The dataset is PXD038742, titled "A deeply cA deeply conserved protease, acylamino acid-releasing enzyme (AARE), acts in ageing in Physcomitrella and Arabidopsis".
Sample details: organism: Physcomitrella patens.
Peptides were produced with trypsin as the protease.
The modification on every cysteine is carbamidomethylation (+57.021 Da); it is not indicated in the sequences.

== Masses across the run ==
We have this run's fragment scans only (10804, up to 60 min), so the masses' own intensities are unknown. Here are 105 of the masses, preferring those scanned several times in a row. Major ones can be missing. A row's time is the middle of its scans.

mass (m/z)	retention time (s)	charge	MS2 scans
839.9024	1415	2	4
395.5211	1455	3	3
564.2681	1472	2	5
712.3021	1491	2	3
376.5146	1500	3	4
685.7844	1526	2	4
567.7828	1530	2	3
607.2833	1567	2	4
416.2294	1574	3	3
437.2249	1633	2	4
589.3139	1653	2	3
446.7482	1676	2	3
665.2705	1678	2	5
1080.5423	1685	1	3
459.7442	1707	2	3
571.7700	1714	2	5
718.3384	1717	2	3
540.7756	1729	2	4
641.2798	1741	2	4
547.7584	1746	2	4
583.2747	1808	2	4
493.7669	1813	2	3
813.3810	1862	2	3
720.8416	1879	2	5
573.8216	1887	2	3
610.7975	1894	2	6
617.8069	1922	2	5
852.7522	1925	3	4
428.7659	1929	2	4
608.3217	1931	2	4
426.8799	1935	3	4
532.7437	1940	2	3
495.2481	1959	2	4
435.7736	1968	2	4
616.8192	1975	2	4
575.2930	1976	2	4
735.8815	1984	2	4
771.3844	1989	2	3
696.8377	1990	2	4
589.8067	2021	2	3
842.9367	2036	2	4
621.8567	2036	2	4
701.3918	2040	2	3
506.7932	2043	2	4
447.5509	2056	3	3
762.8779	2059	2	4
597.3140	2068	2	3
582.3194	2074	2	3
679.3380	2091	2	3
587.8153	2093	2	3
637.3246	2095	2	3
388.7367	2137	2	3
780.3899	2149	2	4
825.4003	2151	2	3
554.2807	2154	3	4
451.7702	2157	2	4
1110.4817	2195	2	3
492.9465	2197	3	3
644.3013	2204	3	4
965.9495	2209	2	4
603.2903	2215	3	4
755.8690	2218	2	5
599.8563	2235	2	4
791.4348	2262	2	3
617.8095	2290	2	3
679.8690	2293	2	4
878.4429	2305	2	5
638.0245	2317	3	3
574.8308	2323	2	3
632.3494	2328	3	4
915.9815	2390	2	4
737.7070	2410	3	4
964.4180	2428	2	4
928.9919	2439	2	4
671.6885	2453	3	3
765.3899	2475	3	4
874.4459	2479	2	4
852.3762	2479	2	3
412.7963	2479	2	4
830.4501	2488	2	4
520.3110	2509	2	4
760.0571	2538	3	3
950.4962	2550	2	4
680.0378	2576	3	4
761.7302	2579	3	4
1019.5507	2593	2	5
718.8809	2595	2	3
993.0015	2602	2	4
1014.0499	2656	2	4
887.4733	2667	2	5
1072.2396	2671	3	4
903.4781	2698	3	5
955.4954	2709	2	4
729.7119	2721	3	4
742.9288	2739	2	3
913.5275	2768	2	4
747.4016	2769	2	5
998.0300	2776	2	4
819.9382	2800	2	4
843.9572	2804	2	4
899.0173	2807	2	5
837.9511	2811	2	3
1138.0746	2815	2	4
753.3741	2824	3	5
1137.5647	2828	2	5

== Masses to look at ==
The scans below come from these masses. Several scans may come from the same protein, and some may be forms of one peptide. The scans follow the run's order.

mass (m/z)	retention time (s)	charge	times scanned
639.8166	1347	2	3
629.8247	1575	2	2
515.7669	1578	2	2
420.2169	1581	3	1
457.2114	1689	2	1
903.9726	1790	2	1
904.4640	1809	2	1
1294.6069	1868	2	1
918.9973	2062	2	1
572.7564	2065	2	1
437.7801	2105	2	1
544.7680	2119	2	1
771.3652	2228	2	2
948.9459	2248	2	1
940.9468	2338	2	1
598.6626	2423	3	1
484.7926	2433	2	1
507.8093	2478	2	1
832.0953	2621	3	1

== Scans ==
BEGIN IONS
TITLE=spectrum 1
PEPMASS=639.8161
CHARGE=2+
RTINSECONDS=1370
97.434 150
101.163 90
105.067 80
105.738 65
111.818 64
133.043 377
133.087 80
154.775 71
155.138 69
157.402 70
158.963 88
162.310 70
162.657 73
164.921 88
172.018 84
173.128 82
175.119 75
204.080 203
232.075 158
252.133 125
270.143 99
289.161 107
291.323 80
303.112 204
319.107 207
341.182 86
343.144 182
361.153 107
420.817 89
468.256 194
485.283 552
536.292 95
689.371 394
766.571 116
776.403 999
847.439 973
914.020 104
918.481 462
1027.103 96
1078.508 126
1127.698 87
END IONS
Peak annotations: none
ID: not identified

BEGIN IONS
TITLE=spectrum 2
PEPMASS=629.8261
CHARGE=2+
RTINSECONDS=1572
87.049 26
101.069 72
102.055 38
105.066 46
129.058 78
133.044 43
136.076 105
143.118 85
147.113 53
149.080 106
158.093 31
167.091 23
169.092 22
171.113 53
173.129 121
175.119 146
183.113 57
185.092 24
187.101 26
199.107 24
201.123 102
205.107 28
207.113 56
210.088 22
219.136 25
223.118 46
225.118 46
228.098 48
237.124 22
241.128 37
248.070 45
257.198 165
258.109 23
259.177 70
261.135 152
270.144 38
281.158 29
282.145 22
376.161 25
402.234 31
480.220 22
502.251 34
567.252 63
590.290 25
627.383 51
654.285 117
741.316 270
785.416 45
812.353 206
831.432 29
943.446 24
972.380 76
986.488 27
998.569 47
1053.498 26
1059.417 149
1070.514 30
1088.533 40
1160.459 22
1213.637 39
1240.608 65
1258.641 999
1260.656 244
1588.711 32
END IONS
Peak annotations:
175.119,y(1)
831.432,y(6)
1088.533,y(8)
171.113,b(2)
158.093,y(1)-NH3
943.446,y(7)-NH3
1070.514,y(8)-H2O
281.158,b(3)-H2O
282.145,b(3)-NH3
143.118,a(2)
1258.641,prec
102.055,immonium E
ID: AVQEEEERIR - 90%

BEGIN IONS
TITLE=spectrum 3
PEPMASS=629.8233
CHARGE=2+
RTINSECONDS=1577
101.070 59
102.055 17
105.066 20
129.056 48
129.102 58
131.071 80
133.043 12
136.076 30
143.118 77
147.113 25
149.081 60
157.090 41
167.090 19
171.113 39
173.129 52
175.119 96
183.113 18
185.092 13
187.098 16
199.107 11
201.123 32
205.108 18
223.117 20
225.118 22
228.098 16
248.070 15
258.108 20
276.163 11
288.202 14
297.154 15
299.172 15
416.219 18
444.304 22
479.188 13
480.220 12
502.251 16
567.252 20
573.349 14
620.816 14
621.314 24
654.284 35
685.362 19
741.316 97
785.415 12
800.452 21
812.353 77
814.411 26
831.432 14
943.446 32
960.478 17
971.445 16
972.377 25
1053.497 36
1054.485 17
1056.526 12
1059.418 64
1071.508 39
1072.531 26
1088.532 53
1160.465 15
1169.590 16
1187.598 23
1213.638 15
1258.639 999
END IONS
The same precursor as scan 2 and at about the same time. The peaks in common include scan 2's b(2), y(1), y(6) and y(8).
Peak annotations:
175.119,y(1)
288.202,y(2)
444.304,y(3)
573.349,y(4)
831.432,y(6)
416.219,y(6)^2
960.478,y(7)
1088.532,y(8)
1187.598,y(9)
171.113,b(2)
299.172,b(3)
971.445,b(8)
685.362,y(5)-NH3
814.411,y(6)-NH3
943.446,y(7)-NH3
1071.508,y(8)-NH3
1169.590,y(9)-H2O
143.118,a(2)
620.816,prec-H2O^2
621.314,prec-NH3^2
1258.639,prec
101.070,immonium Q
102.055,immonium E
ID: AVQEEEERIR - 99%

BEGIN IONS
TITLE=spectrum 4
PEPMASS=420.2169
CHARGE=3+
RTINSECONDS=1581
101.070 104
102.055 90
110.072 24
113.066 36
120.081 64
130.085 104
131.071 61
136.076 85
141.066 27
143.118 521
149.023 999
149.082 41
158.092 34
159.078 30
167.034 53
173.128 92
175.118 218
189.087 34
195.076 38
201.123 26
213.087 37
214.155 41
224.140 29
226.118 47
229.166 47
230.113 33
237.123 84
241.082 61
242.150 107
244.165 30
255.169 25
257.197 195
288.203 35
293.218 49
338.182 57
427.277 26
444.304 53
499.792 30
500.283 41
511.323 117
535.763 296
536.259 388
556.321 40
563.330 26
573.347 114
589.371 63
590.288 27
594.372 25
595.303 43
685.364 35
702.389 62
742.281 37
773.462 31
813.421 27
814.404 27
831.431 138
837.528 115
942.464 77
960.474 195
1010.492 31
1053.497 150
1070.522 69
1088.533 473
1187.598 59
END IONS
The same neutral mass as scan 3, in a different charge state and at about the same time. Recurring here: that scan's y(1), y(2), y(3), y(4), y(6), y(7), y(8) and y(9).
Peak annotations:
175.118,y(1)
288.203,y(2)
444.304,y(3)
573.347,y(4)
702.389,y(5)
831.431,y(6)
960.474,y(7)
1088.533,y(8)
1187.598,y(9)
158.092,y(1)-NH3
427.277,y(3)-NH3
556.321,y(4)-NH3
685.364,y(5)-NH3
813.421,y(6)-H2O
814.404,y(6)-NH3
942.464,y(7)-H2O
1070.522,y(8)-H2O
535.763,y(8)-H2O^2
536.259,y(8)-NH3^2
143.118,a(2)
101.070,immonium Q
102.055,immonium E
ID: AVQEEEERIR - 99%

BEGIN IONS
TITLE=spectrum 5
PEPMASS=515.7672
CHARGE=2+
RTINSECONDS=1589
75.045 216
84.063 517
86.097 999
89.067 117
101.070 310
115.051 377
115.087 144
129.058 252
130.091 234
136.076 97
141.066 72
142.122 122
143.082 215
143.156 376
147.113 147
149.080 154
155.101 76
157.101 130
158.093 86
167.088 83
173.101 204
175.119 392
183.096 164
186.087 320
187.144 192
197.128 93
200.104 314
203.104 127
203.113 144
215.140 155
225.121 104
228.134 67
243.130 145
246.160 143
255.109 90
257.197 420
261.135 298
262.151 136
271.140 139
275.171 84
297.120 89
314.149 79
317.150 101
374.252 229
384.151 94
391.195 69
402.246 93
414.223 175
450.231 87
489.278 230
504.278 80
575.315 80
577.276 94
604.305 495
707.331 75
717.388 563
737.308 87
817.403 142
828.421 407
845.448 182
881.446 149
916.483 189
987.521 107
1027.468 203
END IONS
Peak annotations:
175.119,y(1)
262.151,y(2)
391.195,y(3)
504.278,y(4)
575.315,y(5)
228.134,b(2)
158.093,y(1)-NH3
86.097,immonium L/I
ID: LNNNALESR - 99%

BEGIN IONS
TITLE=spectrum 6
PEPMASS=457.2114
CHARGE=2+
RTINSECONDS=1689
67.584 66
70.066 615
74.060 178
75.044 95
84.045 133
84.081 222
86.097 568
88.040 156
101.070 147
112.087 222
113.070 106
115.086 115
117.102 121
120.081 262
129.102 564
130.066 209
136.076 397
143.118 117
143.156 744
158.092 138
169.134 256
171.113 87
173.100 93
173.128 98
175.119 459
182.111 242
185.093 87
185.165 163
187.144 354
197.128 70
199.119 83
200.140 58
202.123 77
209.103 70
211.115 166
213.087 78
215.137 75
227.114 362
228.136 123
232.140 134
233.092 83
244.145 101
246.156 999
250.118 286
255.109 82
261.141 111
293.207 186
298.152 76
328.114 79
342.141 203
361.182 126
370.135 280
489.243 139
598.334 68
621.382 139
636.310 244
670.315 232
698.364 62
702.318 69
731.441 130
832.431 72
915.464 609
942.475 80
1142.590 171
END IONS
Peak annotations:
175.119,y(1)
232.140,y(2)
361.182,y(3)
489.243,y(4)
636.310,y(5)
158.092,y(1)-NH3
250.118,a(2)
84.045,immonium E-H2O
101.070,immonium Q
112.087,immonium R-NH3
120.081,immonium F
136.076,immonium Y
ID: NYFQEGR - 99%

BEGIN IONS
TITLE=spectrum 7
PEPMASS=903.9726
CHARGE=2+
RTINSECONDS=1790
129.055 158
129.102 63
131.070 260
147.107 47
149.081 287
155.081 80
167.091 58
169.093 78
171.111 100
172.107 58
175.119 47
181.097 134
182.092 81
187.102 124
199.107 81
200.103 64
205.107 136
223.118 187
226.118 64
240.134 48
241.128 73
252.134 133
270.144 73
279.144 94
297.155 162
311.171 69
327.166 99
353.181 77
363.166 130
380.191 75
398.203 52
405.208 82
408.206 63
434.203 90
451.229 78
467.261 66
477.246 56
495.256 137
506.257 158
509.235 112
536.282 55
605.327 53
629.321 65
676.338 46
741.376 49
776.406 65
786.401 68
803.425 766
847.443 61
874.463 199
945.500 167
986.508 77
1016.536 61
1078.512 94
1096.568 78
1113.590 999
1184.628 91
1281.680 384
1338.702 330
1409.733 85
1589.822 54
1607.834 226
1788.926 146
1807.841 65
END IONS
Peak annotations:
405.208,y(4)
506.257,y(5)
605.327,y(6)
803.425,y(8)
874.463,y(9)
945.500,y(10)
1016.536,y(11)
1113.590,y(12)
1184.628,y(13)
1281.680,y(14)
1338.702,y(15)
1409.733,y(16)
1607.834,y(18)
200.103,b(2)
297.155,b(3)
398.203,b(4)
129.102,y(1)-H2O
786.401,y(8)-NH3
1096.568,y(12)-NH3
1589.822,y(18)-H2O
182.092,b(2)-H2O
279.144,b(3)-H2O
380.191,b(4)-H2O
451.229,b(5)-H2O
509.235,b(6)-NH3
676.338,b(8)-H2O
986.508,b(12)-H2O
172.107,a(2)
155.081,internal GP
171.111,internal PT-CO
181.097,internal PT-H2O
199.107,internal PT
226.118,internal AGP
240.134,internal APA
252.134,internal APT-H2O
270.144,internal APT
311.171,internal APAA
327.166,internal PTAG
495.256,internal PTAGPA
ID: QAPTAGPAPAAAPTVTSNGK - 99%

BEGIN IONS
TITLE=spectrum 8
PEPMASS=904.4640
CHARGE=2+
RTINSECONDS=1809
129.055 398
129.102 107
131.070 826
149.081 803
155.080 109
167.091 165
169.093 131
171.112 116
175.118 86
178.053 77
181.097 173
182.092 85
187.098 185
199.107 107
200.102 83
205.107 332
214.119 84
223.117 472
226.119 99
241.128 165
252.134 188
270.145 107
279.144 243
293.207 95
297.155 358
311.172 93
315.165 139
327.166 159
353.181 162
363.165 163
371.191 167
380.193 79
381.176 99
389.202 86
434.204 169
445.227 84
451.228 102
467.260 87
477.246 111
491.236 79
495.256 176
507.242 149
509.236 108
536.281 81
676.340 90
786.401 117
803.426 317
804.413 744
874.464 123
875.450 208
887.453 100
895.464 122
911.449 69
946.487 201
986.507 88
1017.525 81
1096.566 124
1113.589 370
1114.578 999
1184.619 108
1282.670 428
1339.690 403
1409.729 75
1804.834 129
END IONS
Compared with scan 7, this peptide measures about 0.98 Da heavier. Recurring here: that scan's b(2) and b(3). Shifted by that mass: that scan's y(5) to 507.242, y(8) to 804.413, y(9) to 875.450, y(10) to 946.487, y(11) to 1017.525.
Peak annotations:
507.242,y(5)
804.413,y(8)
875.450,y(9)
946.487,y(10)
1017.525,y(11)
1114.578,y(12)
1282.670,y(14)
1339.690,y(15)
200.102,b(2)
297.155,b(3)
129.102,y(1)-H2O
786.401,y(8)-H2O
1096.566,y(12)-H2O
182.092,b(2)-H2O
279.144,b(3)-H2O
380.193,b(4)-H2O
381.176,b(4)-NH3
451.228,b(5)-H2O
509.236,b(6)-NH3
676.340,b(8)-H2O
986.507,b(12)-H2O
1184.619,b(14)-H2O
895.464,prec-H2O^2
214.119,internal AAA
226.119,internal AGP
252.134,internal APT-H2O
270.145,internal APT
311.172,internal APAA
327.166,internal PTAG
389.202,internal TVTS
495.256,internal PTAGPA
ID: QAPTAGPAPAAAPTVTSN[+0.9840]GK - 80% / other - 20%

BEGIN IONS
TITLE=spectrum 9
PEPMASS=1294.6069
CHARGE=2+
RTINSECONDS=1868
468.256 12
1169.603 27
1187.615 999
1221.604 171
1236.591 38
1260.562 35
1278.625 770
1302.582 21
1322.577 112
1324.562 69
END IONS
Peak annotations: none
ID: none found

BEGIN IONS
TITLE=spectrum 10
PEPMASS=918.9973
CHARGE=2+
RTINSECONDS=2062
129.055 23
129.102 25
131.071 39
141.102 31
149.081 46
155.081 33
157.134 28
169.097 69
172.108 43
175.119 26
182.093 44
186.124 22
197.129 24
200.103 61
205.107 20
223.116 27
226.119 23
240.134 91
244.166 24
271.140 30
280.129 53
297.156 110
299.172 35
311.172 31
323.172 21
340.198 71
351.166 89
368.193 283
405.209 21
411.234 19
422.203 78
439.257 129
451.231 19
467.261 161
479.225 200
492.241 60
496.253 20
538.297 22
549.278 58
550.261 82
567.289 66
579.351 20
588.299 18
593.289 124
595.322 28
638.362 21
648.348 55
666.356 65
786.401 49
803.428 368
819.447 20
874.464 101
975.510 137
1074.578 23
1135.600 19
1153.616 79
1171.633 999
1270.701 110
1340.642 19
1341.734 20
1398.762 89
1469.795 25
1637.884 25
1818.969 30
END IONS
Peak annotations:
405.209,y(4)
492.241,y(5)
593.289,y(6)
803.428,y(8)
874.464,y(9)
975.510,y(10)
1074.578,y(11)
1171.633,y(12)
1270.701,y(13)
1341.734,y(14)
1398.762,y(15)
1469.795,y(16)
1637.884,y(18)
819.447,y(18)^2
200.103,b(2)
297.156,b(3)
368.193,b(4)
496.253,b(6)
567.289,b(7)
666.356,b(8)
129.102,y(1)-H2O
186.124,y(2)-H2O
786.401,y(8)-NH3
1153.616,y(12)-H2O
182.093,b(2)-H2O
280.129,b(3)-NH3
351.166,b(4)-NH3
422.203,b(5)-NH3
479.225,b(6)-NH3
549.278,b(7)-H2O
550.261,b(7)-NH3
648.348,b(8)-H2O
172.108,a(2)
340.198,a(4)
638.362,a(8)
141.102,internal AP-CO
169.097,internal AP
197.129,internal VP
240.134,internal APA
271.140,internal AAGA
299.172,internal AGAV
311.172,internal APAA
467.261,internal PAAGAV
579.351,internal PVTAPI
ID: QAPAAGAVPVTAPITSSNGK - 99%

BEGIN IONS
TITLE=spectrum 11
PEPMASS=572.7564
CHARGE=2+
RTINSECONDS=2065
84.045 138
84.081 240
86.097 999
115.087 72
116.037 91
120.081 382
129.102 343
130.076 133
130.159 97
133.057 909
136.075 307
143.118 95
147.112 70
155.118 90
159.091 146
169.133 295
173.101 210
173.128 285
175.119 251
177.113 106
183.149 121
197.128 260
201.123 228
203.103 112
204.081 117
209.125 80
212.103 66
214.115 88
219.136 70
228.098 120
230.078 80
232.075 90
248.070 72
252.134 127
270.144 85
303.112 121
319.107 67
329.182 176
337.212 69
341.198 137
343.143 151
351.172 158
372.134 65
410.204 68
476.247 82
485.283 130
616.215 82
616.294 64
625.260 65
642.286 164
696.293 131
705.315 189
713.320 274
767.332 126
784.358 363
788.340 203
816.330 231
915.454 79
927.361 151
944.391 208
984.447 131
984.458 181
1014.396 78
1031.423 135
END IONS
Peak annotations: none
ID: no peptide assigned

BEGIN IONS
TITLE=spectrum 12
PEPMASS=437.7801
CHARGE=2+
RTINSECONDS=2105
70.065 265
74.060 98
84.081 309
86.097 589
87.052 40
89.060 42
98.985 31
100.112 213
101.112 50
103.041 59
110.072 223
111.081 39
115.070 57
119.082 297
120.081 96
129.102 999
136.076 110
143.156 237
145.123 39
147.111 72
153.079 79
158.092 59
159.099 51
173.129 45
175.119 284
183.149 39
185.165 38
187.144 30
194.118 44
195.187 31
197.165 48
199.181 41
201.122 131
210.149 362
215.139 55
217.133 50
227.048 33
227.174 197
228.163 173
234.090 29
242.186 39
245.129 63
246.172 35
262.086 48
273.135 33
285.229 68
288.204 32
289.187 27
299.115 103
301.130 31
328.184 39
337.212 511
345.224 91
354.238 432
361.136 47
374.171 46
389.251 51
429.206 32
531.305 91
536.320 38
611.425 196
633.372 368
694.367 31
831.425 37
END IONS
Peak annotations:
175.119,y(1)
288.204,y(2)
389.251,y(3)
536.320,y(4)
633.372,y(5)
242.186,b(2)
158.092,y(1)-NH3
70.065,immonium P
74.060,immonium T
84.081,immonium K-NH3
86.097,immonium L/I
120.081,immonium F
ID: KIPFTIR - 50% / KIPFTLR - 50%

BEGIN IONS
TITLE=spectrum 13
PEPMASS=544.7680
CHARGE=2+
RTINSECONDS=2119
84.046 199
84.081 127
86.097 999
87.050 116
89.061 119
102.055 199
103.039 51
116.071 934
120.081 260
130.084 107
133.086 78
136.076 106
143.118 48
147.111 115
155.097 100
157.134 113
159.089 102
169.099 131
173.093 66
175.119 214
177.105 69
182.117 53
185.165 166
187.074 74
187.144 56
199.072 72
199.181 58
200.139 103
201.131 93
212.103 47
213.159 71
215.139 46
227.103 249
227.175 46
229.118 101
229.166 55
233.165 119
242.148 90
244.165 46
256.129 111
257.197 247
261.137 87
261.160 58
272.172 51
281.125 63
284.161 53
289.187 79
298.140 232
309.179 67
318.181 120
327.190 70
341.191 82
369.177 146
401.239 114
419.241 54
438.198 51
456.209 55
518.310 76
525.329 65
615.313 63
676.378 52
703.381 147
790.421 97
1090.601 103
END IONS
Peak annotations:
116.071,y(1)
261.160,b(2)
318.181,b(3)
615.313,b(6)
227.103,y(2)-H2O
456.209,y(5)-H2O
233.165,a(2)
298.140,internal APE
369.177,internal APEA
84.046,immonium E-H2O
86.097,immonium L/I
102.055,immonium E
120.081,immonium F
ID: IFGAPEAASEP - 60% / other - 40%

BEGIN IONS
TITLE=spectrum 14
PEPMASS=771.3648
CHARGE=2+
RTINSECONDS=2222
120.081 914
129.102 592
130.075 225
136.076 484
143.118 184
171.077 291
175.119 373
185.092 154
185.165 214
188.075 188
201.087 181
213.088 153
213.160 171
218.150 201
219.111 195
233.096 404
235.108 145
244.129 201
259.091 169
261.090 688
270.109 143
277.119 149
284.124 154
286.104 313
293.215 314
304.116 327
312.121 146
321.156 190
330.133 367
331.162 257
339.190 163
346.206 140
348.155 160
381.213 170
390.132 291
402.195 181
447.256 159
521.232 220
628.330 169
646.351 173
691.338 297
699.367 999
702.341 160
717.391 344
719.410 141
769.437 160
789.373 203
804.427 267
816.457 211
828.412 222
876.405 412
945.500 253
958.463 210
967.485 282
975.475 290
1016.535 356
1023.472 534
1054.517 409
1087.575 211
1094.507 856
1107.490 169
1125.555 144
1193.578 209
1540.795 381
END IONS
Peak annotations:
175.119,y(1)
521.232,y(5)
691.338,y(7)
804.427,y(8)
967.485,y(9)
1054.517,y(10)
1125.555,y(11)
120.081,immonium F
136.076,immonium Y
ID: FGPDASYLAVGSSDR - 98%

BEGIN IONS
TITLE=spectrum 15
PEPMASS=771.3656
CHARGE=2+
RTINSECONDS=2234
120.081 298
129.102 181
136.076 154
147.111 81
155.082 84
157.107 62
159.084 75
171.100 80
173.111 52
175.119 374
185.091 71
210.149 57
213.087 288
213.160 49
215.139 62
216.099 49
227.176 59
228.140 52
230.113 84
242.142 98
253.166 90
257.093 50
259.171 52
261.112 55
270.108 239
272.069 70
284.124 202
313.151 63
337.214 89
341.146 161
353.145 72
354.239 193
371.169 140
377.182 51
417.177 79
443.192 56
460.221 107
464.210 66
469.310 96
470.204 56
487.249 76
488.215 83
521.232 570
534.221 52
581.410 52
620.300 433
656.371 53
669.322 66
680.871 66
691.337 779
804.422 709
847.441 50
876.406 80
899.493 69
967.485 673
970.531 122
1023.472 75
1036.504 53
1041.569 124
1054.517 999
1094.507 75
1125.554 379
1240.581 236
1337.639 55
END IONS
Same precursor as scan 14 and at about the same time. Shared peaks include scan 14's y(1), y(5), y(7), y(8), y(9), y(10) and y(11).
Peak annotations:
175.119,y(1)
377.182,y(3)
464.210,y(4)
521.232,y(5)
620.300,y(6)
691.337,y(7)
804.422,y(8)
967.485,y(9)
1054.517,y(10)
1125.554,y(11)
1240.581,y(12)
1337.639,y(13)
669.322,y(13)^2
417.177,b(4)
488.215,b(5)
157.107,y(1)-H2O
1036.504,y(10)-H2O
470.204,b(5)-H2O
460.221,a(5)
155.082,internal GP
185.091,internal PD-CO
213.087,internal PD
270.108,internal GPD
284.124,internal PDA
341.146,internal GPDA
534.221,internal PDASY
120.081,immonium F
136.076,immonium Y
ID: FGPDASYLAVGSSDR - 99%

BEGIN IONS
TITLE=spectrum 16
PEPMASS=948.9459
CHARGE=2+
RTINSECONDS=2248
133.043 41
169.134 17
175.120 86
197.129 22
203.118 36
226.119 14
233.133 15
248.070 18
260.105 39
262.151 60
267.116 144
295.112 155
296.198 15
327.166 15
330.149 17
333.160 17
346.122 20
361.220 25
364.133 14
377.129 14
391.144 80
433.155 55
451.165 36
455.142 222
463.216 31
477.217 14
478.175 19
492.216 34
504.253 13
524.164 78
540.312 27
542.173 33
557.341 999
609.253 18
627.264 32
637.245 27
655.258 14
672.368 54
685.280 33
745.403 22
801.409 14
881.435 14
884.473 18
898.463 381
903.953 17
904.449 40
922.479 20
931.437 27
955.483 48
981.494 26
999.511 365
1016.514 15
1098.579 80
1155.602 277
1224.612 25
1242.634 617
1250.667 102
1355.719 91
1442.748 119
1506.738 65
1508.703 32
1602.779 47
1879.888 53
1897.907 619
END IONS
Peak annotations:
175.120,y(1)
262.151,y(2)
361.220,y(3)
557.341,y(5)
672.368,y(6)
801.409,y(7)
898.463,y(8)
999.511,y(9)
1098.579,y(10)
1155.602,y(11)
1242.634,y(12)
1355.719,y(13)
1442.748,y(14)
1602.779,y(15)
295.112,b(2)
455.142,b(3)
542.173,b(4)
655.258,b(5)
540.312,y(5)-NH3
881.435,y(8)-NH3
981.494,y(9)-H2O
1224.612,y(12)-H2O
391.144,b(3)-CH4SO
478.175,b(4)-CH4SO
524.164,b(4)-H2O
637.245,b(5)-H2O
267.116,a(2)
627.264,a(5)
169.134,internal PV-CO
197.129,internal PV
248.070,internal CS
296.198,internal PVV
133.043,immonium C(cam)
ID: M[+15.9949]FCSISGVTPEDPVVSR - 99%

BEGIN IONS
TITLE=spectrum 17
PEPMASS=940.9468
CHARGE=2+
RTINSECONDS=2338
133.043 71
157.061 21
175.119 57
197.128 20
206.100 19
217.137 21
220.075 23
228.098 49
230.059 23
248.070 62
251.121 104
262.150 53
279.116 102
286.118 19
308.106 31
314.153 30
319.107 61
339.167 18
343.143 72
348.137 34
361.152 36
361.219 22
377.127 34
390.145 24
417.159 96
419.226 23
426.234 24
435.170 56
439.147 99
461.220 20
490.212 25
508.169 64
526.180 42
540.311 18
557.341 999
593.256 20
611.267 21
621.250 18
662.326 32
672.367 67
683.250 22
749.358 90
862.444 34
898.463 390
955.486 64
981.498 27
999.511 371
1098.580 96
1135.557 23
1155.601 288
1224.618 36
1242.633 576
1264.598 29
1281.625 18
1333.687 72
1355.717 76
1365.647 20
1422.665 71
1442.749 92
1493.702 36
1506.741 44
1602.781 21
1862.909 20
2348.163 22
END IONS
Compared with scan 16, the neutral mass is about 16.00 Da lighter. Recurring here: that scan's y(8), y(9), y(10), y(11), y(12), y(13), y(14) and y(15). Shifted by that mass: that scan's b(2) to 279.116, b(3) to 439.147, b(4) to 526.180.
Peak annotations:
175.119,y(1)
262.150,y(2)
361.219,y(3)
557.341,y(5)
672.367,y(6)
898.463,y(8)
999.511,y(9)
1098.580,y(10)
1155.601,y(11)
1242.633,y(12)
1355.717,y(13)
1442.749,y(14)
1602.781,y(15)
279.116,b(2)
439.147,b(3)
526.180,b(4)
540.311,y(5)-NH3
981.498,y(9)-H2O
1224.618,y(12)-H2O
508.169,b(4)-H2O
621.250,b(5)-H2O
251.121,a(2)
197.128,internal PV
308.106,internal FC
343.143,internal CSI-H2O
361.152,internal CSI
133.043,immonium C(cam)
ID: MFCSISGVTPEDPVVSR - 99%
Looks chimeric with: SCAAAGTECLISGWGNTK [z=2] - b(2) 248.070, b(3) 319.107, b(4) 390.145, y(4) 419.226, y(6) 662.326, y(7) 749.358, y(8) 862.444, y(10) 1135.557, y(11) 1264.598, y(12) 1365.647, y(13) 1422.665, y(14) 1493.702

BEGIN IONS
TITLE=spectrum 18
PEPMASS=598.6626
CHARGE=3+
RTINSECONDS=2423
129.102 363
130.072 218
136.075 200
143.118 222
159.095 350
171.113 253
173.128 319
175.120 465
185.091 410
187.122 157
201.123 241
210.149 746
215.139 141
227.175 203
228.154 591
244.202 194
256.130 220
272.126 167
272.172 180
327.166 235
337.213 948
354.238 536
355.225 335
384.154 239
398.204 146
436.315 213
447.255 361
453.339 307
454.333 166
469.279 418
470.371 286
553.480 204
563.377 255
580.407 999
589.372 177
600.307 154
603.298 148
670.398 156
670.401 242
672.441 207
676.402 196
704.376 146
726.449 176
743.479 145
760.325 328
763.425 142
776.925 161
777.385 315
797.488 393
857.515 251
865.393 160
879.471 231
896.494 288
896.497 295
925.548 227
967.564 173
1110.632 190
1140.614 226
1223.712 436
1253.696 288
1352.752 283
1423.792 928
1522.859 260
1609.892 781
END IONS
Peak annotations:
175.120,y(1)
670.401,y(5)
896.494,y(7)
1110.632,y(9)
1223.712,y(10)
1352.752,y(11)
1423.792,y(12)
1522.859,y(13)
1609.892,y(14)
185.091,b(2)
272.126,b(3)
879.471,y(7)-NH3
ID: SPSVAELTLPEPELRR - 99%

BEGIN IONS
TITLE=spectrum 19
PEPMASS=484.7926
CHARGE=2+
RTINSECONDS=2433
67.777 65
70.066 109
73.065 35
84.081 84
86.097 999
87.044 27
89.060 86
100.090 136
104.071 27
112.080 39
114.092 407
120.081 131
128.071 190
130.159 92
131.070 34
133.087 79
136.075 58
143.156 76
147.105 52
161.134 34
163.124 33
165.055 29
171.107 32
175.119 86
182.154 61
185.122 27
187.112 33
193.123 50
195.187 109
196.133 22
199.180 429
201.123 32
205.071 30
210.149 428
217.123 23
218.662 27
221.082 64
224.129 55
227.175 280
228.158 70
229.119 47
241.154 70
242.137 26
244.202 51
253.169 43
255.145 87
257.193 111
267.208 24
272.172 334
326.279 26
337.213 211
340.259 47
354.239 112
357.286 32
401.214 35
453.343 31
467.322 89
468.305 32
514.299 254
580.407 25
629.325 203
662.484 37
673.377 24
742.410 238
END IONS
Peak annotations:
175.119,y(1)
272.172,y(2)
401.214,y(3)
514.299,y(4)
629.325,y(5)
742.410,y(6)
227.175,b(2)
340.259,b(3)
255.145,y(2)-NH3
199.180,a(2)
201.123,internal LD-CO
229.119,internal LD
70.066,immonium P
86.097,immonium L/I
ID: LLLDLEPR - 40% / LLDLLEPR - 35% / other - 25%

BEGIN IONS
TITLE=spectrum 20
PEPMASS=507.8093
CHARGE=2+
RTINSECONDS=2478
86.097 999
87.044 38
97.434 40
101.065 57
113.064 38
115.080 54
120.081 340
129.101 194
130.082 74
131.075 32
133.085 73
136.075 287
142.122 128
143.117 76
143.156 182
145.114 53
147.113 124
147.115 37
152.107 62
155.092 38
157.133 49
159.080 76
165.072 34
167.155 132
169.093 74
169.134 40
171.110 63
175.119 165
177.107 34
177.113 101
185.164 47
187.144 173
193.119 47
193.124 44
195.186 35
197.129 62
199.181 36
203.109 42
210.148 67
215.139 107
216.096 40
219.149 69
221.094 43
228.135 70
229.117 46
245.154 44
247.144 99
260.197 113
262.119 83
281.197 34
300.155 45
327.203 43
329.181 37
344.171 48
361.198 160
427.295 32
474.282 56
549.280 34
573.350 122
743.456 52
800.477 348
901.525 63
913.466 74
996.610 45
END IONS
Peak annotations:
175.119,y(1)
361.198,y(2)
474.282,y(3)
573.350,y(4)
743.456,y(6)
800.477,y(7)
901.525,y(8)
215.139,b(2)
329.181,b(4)
344.171,y(2)-NH3
197.129,b(2)-H2O
187.144,a(2)
216.096,internal TGG
228.135,internal GGL
327.203,internal GGLV
86.097,immonium L/I
ID: LTGGLVIWR - 98%

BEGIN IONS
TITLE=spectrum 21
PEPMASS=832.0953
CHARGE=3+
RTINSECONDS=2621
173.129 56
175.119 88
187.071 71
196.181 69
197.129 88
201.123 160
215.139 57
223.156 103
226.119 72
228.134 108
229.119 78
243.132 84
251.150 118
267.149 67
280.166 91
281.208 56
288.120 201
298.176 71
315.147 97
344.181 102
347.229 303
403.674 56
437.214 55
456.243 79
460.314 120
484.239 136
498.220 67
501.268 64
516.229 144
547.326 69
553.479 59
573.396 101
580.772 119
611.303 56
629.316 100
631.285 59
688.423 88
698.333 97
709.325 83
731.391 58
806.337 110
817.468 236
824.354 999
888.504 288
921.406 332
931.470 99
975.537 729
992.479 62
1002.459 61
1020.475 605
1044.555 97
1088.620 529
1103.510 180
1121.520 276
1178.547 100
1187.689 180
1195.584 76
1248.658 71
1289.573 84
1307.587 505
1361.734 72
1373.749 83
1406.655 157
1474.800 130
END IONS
Peak annotations:
347.229,y(3)
460.314,y(4)
573.396,y(5)
688.423,y(6)
817.468,y(7)
888.504,y(8)
975.537,y(9)
1088.620,y(10)
1187.689,y(11)
1373.749,y(13)
1474.800,y(14)
251.150,b(2)
437.214,b(4)
709.325,b(7)
824.354,b(8)
921.406,b(9)
1020.475,b(10)
1121.520,b(11)
1178.547,b(12)
1307.587,b(13)
1406.655,b(14)
806.337,b(8)-H2O
403.674,b(8)-H2O^2
1002.459,b(10)-H2O
1103.510,b(11)-H2O
580.772,b(12)-H2O^2
1289.573,b(13)-H2O
223.156,a(2)
992.479,a(10)
173.129,internal VT-CO
187.071,internal AD
197.129,internal PV
201.123,internal VT
229.119,internal EV
280.166,internal PVT-H2O
288.120,internal TGE
298.176,internal PVT
484.239,internal PVTGE
ID: HIADNGTDPVTGEVLSAEDLISIK - 99%

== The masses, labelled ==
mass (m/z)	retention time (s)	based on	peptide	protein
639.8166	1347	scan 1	unknown	-
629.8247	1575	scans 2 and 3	AVQEEEERIR	CRM domain-containing protein (A0A2K1JMB7)
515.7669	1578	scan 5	LNNNALESR	CRM domain-containing protein (A0A2K1JMB7)
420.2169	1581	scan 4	AVQEEEERIR	CRM domain-containing protein (A0A2K1JMB7)
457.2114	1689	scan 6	NYFQEGR	CRM domain-containing protein (A0A2K1JMB7)
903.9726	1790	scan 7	QAPTAGPAPAAAPTVTSNGK	a variant or close relative of Pre-mRNA-processing factor 19 (A9SC45)
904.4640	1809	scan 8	QAPTAGPAPAAAPTVTSN[+0.9840]GK (uncertain)	a variant or close relative of Pre-mRNA-processing factor 19 (A9SC45), if the peptide is right
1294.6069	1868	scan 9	unknown	-
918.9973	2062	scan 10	QAPAAGAVPVTAPITSSNGK	Pre-mRNA-processing factor 19 (A9SC45)
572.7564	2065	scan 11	unknown	-
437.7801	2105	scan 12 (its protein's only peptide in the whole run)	KIPFTIR (I or L uncertain)	Electron transfer flavoprotein-ubiquinone oxidoreductase (A0A2K1ICW0) (rests on one peptide)
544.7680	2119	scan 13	IFGAPEAASEP (uncertain)	Pre-mRNA-processing factor 19 (A9SC45), if the peptide is right
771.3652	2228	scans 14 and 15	FGPDASYLAVGSSDR	Pre-mRNA-processing factor 19 (A9SC45)
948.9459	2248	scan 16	M[+15.9949]FCSISGVTPEDPVVSR	Pre-mRNA-processing factor 19 (A9SC45)
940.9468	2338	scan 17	MFCSISGVTPEDPVVSR	Pre-mRNA-processing factor 19 (A9SC45)
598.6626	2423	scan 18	SPSVAELTLPEPELRR	CRM domain-containing protein (A0A2K1JMB7)
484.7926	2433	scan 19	LLLDLEPR (only a guess)	-
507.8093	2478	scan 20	LTGGLVIWR	CRM domain-containing protein (A0A2K1JMB7)
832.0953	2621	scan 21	HIADNGTDPVTGEVLSAEDLISIK	Pre-mRNA-processing factor 19 (A9SC45)

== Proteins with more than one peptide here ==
- Scans 2, 3, 4, 5, 6, 18 and 20: 5 peptides of CRM domain-containing protein (LOC112290331, A0A2K1JMB7, Physcomitrium patens). These scans cover residues 95-101, 119-127, 317-332, 391-399 and 636-645 of its 1092 residues.
- Scans 7, 10, 14, 15, 16, 17 and 21: 5 peptides of Pre-mRNA-processing factor 19 (LOC112282899, A9SC45, Physcomitrium patens) or of its close relatives. Scans 8 and 13 may belong here too.